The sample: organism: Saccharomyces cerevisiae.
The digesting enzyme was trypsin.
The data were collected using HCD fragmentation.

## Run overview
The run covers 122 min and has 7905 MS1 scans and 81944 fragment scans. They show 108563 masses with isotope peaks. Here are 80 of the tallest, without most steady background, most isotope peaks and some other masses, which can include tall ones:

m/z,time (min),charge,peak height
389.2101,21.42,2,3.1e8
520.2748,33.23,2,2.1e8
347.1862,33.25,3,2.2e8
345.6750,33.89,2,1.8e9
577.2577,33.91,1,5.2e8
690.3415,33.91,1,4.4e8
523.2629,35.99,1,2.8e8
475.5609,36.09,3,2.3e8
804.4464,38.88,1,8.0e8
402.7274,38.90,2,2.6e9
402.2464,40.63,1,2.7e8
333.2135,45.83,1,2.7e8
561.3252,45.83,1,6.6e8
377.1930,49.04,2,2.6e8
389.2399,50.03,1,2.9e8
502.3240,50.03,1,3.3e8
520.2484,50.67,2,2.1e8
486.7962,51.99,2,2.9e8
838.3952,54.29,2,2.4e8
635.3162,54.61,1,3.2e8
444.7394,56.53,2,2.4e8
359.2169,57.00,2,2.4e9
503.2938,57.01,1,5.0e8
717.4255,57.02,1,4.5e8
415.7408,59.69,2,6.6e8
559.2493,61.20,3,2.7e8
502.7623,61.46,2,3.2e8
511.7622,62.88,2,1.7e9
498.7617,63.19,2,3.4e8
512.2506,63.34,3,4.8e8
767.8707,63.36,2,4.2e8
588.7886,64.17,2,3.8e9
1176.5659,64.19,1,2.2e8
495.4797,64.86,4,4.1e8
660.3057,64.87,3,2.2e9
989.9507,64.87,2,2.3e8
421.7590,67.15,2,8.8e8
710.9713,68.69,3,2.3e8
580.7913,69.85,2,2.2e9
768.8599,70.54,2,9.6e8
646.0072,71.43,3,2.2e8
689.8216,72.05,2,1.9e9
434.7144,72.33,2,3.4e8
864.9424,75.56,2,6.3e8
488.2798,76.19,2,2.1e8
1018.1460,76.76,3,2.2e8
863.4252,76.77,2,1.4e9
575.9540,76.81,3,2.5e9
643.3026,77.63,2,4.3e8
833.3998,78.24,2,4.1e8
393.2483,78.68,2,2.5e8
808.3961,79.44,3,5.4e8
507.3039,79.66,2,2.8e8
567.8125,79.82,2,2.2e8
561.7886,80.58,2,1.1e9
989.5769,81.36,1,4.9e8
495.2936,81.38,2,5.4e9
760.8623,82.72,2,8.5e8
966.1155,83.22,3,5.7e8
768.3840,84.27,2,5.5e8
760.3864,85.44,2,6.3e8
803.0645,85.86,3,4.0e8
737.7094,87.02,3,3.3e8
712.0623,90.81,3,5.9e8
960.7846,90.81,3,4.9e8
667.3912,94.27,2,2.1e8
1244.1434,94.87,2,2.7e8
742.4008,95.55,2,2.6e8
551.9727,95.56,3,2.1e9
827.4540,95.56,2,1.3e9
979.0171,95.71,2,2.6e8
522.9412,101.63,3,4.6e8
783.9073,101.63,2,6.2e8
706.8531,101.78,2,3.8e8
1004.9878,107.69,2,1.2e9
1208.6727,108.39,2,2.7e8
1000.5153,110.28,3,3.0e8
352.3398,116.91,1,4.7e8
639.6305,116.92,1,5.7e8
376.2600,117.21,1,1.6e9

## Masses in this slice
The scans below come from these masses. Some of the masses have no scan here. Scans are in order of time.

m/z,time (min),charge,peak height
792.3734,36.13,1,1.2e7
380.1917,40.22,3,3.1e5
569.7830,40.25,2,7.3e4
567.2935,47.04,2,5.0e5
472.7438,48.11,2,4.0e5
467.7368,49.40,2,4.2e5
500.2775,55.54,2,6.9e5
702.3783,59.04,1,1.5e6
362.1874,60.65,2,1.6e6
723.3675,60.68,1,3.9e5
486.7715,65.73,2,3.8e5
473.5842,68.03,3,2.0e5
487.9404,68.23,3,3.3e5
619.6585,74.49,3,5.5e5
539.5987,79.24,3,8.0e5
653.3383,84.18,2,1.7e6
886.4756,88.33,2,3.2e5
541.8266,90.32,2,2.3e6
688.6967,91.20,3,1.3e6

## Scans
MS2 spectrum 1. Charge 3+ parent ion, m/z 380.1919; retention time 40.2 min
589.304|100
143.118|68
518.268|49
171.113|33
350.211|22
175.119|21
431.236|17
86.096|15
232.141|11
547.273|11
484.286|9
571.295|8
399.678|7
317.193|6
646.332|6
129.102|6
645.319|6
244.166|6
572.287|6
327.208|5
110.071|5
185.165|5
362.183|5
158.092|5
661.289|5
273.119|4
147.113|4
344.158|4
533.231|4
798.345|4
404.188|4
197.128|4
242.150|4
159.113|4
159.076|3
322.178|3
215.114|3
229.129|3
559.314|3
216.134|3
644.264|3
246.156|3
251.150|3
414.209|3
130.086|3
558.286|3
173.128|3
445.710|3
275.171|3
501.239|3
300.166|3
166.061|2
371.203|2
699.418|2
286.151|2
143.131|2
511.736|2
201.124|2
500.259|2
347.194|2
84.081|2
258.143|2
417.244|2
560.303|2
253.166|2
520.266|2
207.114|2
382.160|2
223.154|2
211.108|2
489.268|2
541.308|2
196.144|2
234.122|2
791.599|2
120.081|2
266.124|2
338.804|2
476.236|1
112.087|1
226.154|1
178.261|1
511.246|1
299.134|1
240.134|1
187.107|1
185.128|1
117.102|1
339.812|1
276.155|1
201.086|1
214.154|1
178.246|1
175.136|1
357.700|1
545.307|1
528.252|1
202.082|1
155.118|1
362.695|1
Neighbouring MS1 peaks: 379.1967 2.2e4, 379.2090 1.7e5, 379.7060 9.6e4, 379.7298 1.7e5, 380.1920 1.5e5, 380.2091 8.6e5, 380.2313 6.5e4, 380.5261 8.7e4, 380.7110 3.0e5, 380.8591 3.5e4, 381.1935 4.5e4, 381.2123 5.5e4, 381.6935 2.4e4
Putative peptide: VQIHQEGN(deam)GR
Posterior probability: 95%
Other contenders: nothing close
Ion assignments: L/I immonium (86.10), H immonium (110.07), R-NH3 immonium (112.09), y1-NH3 (158.09), y1 (175.12), b2-NH3 (211.11), y2-NH3 (215.11), y2 (232.14), y7(2+) (399.68), y4 (404.19), y9-H2O(2+) (511.25), y9-NH3(2+) (511.74), y5 (533.23), b5-NH3 (589.30), y6-NH3 (644.26), y6 (661.29), y7 (798.35)

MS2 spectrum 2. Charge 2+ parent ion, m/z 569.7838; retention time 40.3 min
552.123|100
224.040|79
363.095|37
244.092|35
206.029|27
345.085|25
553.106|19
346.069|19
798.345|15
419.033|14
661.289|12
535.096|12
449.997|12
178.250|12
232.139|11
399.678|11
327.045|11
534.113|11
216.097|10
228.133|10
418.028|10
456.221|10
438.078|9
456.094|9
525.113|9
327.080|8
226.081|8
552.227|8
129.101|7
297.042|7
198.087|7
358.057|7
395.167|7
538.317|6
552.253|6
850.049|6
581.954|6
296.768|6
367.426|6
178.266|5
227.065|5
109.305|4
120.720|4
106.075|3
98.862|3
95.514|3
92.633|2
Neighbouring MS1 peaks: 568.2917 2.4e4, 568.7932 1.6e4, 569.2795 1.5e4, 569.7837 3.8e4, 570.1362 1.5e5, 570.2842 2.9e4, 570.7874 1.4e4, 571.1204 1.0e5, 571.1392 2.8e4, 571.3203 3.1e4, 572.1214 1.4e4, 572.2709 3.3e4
The same neutral mass as scan 1, in a different charge state and at about the same time. Shared peaks include that scan's y2, y6, y7 and y7(2+).
Putative peptide: VQIHQEGN(deam)GR
Posterior probability: 50%
Other contenders: VQIHQ(deam)EGNGR, probability 10%
Ion assignments, assuming the first: b2 (228.13), y2 (232.14), y7(2+) (399.68), y8(2+) (456.22), y6 (661.29), y7 (798.35)

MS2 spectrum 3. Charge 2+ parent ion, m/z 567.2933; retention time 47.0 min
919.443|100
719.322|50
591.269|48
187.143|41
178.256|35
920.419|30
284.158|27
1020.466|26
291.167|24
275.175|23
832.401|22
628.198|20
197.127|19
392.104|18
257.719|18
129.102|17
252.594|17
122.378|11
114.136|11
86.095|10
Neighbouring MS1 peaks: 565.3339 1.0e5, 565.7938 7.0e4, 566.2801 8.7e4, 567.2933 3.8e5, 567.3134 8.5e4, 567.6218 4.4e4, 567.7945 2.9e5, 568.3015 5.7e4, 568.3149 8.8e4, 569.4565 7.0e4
Putative peptide: LTSLQSNDQK
Posterior probability: 99%
Other contenders: nothing close
Ion assignments: L/I immonium (86.10), y1-H2O (129.10), a2 (187.14), b2-H2O (197.13), y2 (275.18), b3-H2O (284.16), y5 (591.27), y6 (719.32), y7 (832.40), y8 (919.44)

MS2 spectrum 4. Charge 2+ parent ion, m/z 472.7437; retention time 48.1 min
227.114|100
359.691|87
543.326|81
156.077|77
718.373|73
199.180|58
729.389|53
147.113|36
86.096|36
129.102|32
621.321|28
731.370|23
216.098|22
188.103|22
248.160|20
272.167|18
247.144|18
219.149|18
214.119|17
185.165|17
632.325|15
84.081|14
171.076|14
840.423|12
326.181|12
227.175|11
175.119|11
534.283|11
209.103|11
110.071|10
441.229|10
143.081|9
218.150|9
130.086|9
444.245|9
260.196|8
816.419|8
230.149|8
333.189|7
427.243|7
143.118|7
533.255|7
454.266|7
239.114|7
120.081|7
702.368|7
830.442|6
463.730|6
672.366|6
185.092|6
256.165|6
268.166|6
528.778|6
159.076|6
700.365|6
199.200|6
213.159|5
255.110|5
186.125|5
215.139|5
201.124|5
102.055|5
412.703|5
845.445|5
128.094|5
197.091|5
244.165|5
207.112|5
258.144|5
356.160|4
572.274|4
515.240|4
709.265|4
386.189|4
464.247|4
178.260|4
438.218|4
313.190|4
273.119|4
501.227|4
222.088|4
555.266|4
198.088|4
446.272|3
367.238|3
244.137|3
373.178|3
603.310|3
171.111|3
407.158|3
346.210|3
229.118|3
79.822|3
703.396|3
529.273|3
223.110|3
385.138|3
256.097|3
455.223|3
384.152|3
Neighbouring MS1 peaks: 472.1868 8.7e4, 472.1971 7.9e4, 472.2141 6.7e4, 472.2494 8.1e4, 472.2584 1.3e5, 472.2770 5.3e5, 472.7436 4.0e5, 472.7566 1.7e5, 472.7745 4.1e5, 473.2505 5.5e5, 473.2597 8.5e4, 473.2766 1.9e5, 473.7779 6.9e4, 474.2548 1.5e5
Putative peptide: NTGEPLGTR
Posterior probability: 99%
Other contenders: nothing close
Ion assignments: L/I immonium (86.10), E immonium (102.06), y1 (175.12), a2 (188.10), b2-H2O (198.09), b2 (216.10), b3-H2O (255.11), b3-NH3 (256.10), PLG internal (268.17), y5(2+) (272.17), b3 (273.12), y3 (333.19), b4-H2O (384.15), b4-NH3 (385.14), y4 (446.27), y5 (543.33), y6 (672.37), y7 (729.39), y8 (830.44)

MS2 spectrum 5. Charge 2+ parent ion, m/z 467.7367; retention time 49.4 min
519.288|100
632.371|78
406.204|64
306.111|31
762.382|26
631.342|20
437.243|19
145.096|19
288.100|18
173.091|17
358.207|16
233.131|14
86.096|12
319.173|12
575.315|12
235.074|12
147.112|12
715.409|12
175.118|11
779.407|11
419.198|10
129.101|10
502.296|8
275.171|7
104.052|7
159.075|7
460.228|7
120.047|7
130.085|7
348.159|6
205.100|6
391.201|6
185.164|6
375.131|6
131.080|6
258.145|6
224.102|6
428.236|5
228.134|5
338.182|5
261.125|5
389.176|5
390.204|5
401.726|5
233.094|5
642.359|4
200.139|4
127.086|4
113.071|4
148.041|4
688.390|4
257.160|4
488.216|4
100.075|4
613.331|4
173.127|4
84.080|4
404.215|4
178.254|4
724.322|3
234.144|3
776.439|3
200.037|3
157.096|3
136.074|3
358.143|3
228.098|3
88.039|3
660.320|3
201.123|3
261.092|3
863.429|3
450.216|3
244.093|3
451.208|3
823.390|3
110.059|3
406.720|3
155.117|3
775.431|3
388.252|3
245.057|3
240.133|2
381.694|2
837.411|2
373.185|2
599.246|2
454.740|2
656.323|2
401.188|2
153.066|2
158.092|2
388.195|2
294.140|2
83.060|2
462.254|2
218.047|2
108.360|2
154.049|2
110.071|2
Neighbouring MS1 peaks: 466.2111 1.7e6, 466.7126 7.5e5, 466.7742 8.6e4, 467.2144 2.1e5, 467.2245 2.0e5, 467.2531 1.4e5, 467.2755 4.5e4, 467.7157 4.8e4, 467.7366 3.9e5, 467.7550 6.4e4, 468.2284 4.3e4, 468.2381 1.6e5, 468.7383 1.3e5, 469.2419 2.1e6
Putative peptide: ATMENIQK
Posterior probability: 99%
Other contenders: nothing close
Ion assignments: K-NH3 immonium (84.08), L/I immonium (86.10), M immonium (104.05), y1-H2O (129.10), y1-NH3 (130.09), a2 (145.10), y1 (147.11), b2 (173.09), y2-H2O (257.16), y2-NH3 (258.15), y2 (275.17), y6-NH3(2+) (373.19), y6(2+) (381.69), y3 (388.25), y4 (502.30), y5-H2O (613.33), y5 (631.34), y6 (762.38), y7 (863.43)

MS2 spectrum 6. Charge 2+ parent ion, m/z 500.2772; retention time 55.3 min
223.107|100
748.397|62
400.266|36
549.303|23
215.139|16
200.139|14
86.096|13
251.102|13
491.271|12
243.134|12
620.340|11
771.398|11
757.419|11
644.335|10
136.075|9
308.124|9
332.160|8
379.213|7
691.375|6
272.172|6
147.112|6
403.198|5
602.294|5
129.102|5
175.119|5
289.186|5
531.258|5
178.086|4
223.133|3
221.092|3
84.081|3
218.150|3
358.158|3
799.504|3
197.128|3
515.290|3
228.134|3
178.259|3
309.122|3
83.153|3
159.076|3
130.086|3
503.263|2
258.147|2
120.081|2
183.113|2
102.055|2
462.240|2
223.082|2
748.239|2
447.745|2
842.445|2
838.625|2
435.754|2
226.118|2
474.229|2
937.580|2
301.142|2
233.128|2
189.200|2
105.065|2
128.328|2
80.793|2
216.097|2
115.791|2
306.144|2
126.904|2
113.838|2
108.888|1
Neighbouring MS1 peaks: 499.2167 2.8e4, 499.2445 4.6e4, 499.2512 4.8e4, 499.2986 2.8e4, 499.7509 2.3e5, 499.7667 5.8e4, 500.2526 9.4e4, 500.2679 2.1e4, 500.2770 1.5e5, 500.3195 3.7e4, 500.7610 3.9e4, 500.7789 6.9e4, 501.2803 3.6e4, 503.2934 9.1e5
Putative peptide: ELIEDPRK
Posterior probability: 90%
Other contenders: nothing close
Ion assignments: K-NH3 immonium (84.08), L/I immonium (86.10), a1 (102.06), y1-H2O (129.10), y1-NH3 (130.09), y1 (147.11), a2 (215.14), b2 (243.13), y4(2+) (258.15), IED internal (358.16), y6(2+) (379.21), y3 (400.27), y7(2+) (435.75), parent-H2O(2+) (491.27), y4 (515.29), y5 (644.34), y6 (757.42)
Another precursor seems to contribute: SYGAAPYAAK, charge 2, m/z 499.75; its peaks: y2 (218.15), b2 (251.10), y3 (289.19), b3 (308.12), y5 (549.30), y6 (620.34), y7 (691.38), y8 (748.40)

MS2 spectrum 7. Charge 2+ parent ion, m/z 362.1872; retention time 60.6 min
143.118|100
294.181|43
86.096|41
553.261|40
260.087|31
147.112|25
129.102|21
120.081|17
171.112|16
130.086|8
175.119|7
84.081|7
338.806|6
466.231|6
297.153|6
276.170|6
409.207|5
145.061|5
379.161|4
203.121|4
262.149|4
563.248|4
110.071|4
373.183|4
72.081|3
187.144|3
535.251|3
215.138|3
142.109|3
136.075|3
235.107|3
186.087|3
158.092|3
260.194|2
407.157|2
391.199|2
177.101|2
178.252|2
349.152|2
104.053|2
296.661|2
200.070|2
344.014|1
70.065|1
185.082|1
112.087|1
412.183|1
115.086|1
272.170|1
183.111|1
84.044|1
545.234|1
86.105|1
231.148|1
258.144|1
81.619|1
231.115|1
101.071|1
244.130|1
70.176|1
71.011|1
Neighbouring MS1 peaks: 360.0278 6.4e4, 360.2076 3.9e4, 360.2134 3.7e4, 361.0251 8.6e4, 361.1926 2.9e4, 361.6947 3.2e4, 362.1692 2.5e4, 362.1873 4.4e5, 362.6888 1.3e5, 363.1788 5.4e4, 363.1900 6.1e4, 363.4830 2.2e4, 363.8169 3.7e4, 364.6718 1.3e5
Putative peptide: GLSGDFK
Posterior probability: 99%
Other contenders: nothing close
Ion assignments: K-NH3 immonium (84.08), L/I immonium (86.10), F immonium (120.08), y1-H2O (129.10), y1-NH3 (130.09), a2 (143.12), SG internal (145.06), y1 (147.11), b2 (171.11), b3 (258.14), SGD internal (260.09), y2-H2O (276.17), y2 (294.18), b4-H2O (297.15), y3-H2O (391.20), SGDF internal (407.16), y3 (409.21), b5-H2O (412.18), y4 (466.23), y5-H2O (535.25), y5 (553.26)

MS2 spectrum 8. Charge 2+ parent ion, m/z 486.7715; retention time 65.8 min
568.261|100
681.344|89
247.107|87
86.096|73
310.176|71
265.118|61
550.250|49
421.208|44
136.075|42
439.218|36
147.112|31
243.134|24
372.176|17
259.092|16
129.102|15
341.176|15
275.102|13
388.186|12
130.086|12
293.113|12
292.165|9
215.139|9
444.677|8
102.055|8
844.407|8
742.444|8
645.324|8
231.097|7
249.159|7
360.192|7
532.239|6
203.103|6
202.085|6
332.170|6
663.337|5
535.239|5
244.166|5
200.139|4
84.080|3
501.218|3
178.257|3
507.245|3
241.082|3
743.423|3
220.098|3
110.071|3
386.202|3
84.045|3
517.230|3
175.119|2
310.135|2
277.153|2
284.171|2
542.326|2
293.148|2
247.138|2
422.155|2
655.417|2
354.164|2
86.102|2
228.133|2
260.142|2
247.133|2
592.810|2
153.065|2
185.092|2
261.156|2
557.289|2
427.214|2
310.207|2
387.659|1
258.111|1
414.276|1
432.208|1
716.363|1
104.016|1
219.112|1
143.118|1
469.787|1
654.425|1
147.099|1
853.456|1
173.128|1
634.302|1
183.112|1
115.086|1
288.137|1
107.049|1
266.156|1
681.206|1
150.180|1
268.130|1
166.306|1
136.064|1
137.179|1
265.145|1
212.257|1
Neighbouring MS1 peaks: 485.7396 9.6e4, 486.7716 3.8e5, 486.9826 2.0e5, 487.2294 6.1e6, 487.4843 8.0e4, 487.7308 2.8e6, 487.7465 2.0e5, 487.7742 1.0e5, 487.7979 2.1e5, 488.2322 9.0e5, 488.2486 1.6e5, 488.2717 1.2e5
Putative peptide: TESIANIPK
Posterior probability: 90%
Other contenders: nothing close
Ion assignments: E-H2O immonium (84.05), K-NH3 immonium (84.08), L/I immonium (86.10), E immonium (102.06), y1-H2O (129.10), y1-NH3 (130.09), y1 (147.11), a2 (203.10), b2 (231.10), y2 (244.17), y5 (542.33), y6 (655.42), y7 (742.44)

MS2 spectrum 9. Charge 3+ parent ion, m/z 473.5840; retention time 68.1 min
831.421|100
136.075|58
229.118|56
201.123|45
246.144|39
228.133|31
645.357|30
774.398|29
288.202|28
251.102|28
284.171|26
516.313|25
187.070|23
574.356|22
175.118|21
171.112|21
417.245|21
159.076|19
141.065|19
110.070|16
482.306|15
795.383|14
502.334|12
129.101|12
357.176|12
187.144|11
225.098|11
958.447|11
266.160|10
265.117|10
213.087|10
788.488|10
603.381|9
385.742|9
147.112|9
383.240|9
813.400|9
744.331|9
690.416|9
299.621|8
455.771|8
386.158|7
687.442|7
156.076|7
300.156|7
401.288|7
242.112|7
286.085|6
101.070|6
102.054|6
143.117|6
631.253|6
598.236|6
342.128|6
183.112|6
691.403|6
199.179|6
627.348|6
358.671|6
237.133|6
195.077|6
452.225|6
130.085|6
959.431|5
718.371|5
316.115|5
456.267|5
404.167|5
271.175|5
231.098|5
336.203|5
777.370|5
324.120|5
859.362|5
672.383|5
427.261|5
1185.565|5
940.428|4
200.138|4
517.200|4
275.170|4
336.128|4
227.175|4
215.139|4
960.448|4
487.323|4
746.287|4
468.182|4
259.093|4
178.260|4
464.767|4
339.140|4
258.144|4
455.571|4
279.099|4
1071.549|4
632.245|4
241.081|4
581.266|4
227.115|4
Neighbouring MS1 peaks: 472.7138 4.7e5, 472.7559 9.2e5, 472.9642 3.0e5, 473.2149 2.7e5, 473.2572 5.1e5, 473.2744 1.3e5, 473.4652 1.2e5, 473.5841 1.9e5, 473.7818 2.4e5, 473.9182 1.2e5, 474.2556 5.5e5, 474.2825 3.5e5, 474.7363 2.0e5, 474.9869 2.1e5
Putative peptide: EHHPDLSTTILR
Posterior probability: 99%
Other contenders: nothing close
Ion assignments: a1 (102.05), H immonium (110.07), y1 (175.12), b4-H2O(2+) (242.11), y2-NH3 (271.18), y2 (288.20), b5-H2O(2+) (299.62), b3-H2O (386.16), y3 (401.29), b3 (404.17), y4 (502.33), b5-H2O (598.24), y5 (603.38), y11(2+) (645.36), y6 (690.42)

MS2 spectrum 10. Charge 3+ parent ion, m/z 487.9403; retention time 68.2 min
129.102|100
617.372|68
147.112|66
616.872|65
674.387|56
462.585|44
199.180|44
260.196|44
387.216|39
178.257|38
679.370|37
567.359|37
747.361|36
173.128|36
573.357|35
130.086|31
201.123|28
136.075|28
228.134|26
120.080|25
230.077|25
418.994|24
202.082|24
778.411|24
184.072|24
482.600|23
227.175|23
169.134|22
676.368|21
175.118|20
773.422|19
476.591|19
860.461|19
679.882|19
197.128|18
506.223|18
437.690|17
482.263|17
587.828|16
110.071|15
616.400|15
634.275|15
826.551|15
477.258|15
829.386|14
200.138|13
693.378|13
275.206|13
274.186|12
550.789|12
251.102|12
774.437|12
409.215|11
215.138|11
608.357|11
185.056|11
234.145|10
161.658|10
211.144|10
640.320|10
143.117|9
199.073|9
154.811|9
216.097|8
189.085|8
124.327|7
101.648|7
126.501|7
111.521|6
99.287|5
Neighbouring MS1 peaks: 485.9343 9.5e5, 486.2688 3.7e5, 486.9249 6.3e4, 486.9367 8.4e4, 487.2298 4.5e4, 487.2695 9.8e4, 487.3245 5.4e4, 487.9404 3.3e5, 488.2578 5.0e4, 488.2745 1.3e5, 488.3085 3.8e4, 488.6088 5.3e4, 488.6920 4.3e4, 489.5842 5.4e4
Putative peptide: NDSYRPIKDIIK
Posterior probability: 99%
Other contenders: nothing close
Ion assignments: y1-H2O (129.10), y1-NH3 (130.09), Y immonium (136.08), y1 (147.11), a2 (202.08), b2 (230.08), y2 (260.20), parent-NH3(3+) (482.26), parent-NH3(3+) M+1 (482.60), y9(2+) (573.36), y10-NH3(2+) (608.36), y5 (616.40), y10(2+) (616.87), y10(2+) M+1 (617.37), y11(2+) (674.39), y7 (826.55), b7-NH3 (829.39)

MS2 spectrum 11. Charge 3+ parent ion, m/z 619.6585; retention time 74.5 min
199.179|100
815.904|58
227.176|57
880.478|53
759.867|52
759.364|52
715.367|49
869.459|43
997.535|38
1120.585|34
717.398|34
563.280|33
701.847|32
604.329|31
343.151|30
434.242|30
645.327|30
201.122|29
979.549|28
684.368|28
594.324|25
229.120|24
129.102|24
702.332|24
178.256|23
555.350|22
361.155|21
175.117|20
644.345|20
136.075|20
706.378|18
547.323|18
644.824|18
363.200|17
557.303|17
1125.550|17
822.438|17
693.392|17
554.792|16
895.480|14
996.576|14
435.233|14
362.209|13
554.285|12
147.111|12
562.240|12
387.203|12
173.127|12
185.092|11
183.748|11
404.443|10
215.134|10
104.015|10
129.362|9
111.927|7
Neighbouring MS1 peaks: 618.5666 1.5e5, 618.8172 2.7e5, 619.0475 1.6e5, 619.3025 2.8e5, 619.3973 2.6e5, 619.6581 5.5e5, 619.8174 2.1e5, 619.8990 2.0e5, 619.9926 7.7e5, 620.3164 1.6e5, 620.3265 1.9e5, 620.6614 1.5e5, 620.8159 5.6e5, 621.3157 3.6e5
Putative peptide: LLLDNYQQGQHLASTR
Posterior probability: 99%
Other contenders: nothing close
Ion assignments: Y immonium (136.08), y1 (175.12), a2 (199.18), LD-CO internal (201.12), b2 (227.18), LD internal (229.12), y3 (363.20), y4 (434.24), y8(2+) (435.23), y5 (547.32), y10-H2O(2+) (554.29), y10-H2O(2+) M+1 (554.79), y11(2+) (644.82), y6 (684.37), y12(2+) (701.85), b6-NH3 (715.37), y13(2+) (759.36), y13(2+) M+1 (759.87), y14(2+) (815.90), y8 (869.46), y9 (997.54)

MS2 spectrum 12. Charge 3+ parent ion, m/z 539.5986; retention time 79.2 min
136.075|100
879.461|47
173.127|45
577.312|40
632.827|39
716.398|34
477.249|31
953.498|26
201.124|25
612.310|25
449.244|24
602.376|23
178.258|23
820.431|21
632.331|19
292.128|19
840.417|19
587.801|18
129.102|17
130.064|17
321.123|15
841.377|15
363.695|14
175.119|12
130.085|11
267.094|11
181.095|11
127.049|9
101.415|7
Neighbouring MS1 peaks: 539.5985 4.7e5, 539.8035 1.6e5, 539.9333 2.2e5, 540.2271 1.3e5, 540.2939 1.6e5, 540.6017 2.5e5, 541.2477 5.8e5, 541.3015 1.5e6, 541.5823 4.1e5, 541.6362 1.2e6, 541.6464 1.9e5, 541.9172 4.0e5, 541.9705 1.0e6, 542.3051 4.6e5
Putative peptide: GDYQTVLDIYHHR
Posterior probability: 99%
Other contenders: nothing close
Ion assignments: Y immonium (136.08), TV-CO internal (173.13), y1 (175.12), TV internal (201.12), YQ internal (292.13), y3 (449.24), y7(2+) (477.25), y9(2+) (577.31), y4 (612.31), y10-H2O(2+) (632.33), y10-NH3(2+) (632.83), y6 (840.42), y7 (953.50)

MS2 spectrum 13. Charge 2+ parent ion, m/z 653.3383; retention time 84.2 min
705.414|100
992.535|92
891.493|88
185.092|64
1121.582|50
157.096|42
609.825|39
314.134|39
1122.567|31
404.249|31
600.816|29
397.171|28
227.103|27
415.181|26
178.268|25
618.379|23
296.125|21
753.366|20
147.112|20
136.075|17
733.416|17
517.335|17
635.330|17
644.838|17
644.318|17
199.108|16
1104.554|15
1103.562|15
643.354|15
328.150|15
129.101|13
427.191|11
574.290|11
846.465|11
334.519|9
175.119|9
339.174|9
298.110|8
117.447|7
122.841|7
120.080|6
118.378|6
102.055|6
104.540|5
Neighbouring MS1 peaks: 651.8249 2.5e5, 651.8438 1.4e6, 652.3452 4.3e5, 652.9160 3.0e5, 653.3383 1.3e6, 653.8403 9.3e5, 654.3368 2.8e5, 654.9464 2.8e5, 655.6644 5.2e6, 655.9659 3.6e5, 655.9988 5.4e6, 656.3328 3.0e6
Putative peptide: SPETWSTLGSIK
Posterior probability: 99%
Other contenders: nothing close
Ion assignments: E immonium (102.06), y1-H2O (129.10), y1 (147.11), a2 (157.10), b2 (185.09), PE-CO internal (199.11), PE internal (227.10), b3-H2O (296.13), b3 (314.13), PET internal (328.15), b4-H2O (397.17), y4 (404.25), b4 (415.18), y5 (517.34), y11-H2O(2+) (600.82), y11(2+) (609.83), y6 (618.38), y7 (705.41), y8 (891.49), y9 (992.54), y10-H2O (1103.56), y10-NH3 (1104.55), y10 (1121.58)

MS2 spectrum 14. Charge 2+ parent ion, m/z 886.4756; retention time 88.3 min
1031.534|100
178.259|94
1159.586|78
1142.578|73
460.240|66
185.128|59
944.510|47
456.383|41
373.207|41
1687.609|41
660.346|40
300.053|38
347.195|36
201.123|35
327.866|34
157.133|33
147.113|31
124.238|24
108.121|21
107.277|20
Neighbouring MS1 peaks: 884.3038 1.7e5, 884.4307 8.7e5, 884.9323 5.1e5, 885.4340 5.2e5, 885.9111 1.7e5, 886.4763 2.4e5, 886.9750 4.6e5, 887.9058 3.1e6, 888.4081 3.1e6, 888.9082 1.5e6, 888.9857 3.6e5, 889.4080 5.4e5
Putative peptide: ALLDSIQSGVQTVSPEK
Posterior probability: 99%
Other contenders: nothing close
Ion assignments: y1 (147.11), a2 (157.13), b2 (185.13), SI internal (201.12), y3 (373.21), y4 (460.24), y6 (660.35), y9 (944.51), y10 (1031.53), y11-NH3 (1142.58), y11 (1159.59)

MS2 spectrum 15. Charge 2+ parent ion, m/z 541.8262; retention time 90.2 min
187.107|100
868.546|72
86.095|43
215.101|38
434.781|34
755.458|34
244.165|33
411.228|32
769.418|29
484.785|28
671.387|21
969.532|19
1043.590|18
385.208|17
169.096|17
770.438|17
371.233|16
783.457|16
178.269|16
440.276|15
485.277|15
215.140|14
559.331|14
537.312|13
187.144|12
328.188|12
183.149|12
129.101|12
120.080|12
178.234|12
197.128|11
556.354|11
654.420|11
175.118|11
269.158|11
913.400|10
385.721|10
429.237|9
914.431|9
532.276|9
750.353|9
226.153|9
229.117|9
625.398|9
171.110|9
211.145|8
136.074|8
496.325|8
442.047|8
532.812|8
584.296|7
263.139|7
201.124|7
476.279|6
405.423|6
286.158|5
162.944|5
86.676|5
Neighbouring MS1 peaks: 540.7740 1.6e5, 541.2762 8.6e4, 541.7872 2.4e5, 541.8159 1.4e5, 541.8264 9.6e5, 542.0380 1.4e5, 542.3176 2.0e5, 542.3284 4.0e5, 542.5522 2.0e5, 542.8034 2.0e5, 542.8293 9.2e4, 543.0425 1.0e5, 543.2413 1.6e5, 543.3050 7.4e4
Putative peptide: DVLTIT(-h2o)LTPK
Posterior probability: 20%
Other contenders: DVLTITLT(-h2o)PK, probability 20%
Ion assignments, assuming the first: L/I immonium (86.10), y1-H2O (129.10), a2 (187.11), LT-CO internal (187.14), IT(-h2o) internal (197.13), b2 (215.10), LT internal (215.14), y2-H2O (226.15), y2 (244.17), b3 (328.19), b4-H2O (411.23), b4 (429.24), y8(2+) (434.78), parent-H2O(2+) (532.81), y6 (654.42), y7 (755.46), y8 (868.55)

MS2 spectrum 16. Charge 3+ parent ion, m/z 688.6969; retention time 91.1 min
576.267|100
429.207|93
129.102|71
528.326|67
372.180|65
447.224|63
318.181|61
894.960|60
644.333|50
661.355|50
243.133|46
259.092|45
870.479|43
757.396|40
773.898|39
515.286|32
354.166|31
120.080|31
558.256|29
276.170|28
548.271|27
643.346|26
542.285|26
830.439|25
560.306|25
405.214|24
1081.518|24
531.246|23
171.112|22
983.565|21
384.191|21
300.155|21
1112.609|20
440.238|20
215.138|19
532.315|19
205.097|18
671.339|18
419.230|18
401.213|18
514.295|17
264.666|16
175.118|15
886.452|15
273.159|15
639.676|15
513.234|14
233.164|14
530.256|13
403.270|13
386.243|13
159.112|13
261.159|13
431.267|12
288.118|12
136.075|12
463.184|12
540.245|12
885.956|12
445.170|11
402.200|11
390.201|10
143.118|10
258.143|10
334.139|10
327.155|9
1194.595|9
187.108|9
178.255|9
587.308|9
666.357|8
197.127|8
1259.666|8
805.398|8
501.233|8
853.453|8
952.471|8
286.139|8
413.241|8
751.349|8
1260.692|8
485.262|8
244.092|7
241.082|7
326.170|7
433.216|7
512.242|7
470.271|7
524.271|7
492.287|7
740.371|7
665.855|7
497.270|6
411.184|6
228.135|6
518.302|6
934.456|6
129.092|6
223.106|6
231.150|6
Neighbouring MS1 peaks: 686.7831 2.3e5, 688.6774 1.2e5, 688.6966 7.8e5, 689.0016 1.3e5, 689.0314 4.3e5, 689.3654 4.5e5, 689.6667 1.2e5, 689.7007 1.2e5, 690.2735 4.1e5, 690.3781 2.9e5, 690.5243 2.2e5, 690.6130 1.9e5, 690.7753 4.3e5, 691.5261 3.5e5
Putative peptide: FKEISEAFEILNDPQKR
Posterior probability: 99%
Other contenders: nothing close
Ion assignments: F immonium (120.08), y1 (175.12), y4(2+) (264.67), b2 (276.17), SEA internal (288.12), FEI internal (390.20), b3 (405.21), y3 (431.27), y8(2+) (492.29), b4 (518.30), y4 (528.33), y16(3+) (639.68), y5 (643.35), y11(2+) (665.86), y11(2+) M+1 (666.36), y6-NH3 (740.37), y6 (757.40), y13(2+) (773.90), b7 (805.40), y14(2+) (830.44), y7-NH3 (853.45), y7 (870.48), y15-H2O(2+) (885.96), y15-NH3(2+) (886.45), y15(2+) (894.96), b8-H2O (934.46), b8 (952.47), y8 (983.57), b9 (1081.52), y9 (1112.61), b10 (1194.60), y10 (1259.67)

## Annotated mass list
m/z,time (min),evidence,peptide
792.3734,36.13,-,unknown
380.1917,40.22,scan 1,VQIHQEGN(deam)GR
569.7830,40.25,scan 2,VQIHQEGN(deam)GR (uncertain)
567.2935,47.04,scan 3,LTSLQSNDQK
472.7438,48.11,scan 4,NTGEPLGTR
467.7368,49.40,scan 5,ATMENIQK
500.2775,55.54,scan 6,ELIEDPRK
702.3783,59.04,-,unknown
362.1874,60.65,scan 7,GLSGDFK
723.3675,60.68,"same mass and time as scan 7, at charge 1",GLSGDFK
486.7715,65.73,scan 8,TESIANIPK
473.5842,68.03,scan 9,EHHPDLSTTILR
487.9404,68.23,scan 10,NDSYRPIKDIIK
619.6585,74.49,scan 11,LLLDNYQQGQHLASTR
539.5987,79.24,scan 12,GDYQTVLDIYHHR
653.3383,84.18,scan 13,SPETWSTLGSIK
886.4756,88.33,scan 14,ALLDSIQSGVQTVSPEK
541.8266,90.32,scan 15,DVLTIT(-h2o)LTPK (only a guess)
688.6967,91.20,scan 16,FKEISEAFEILNDPQKR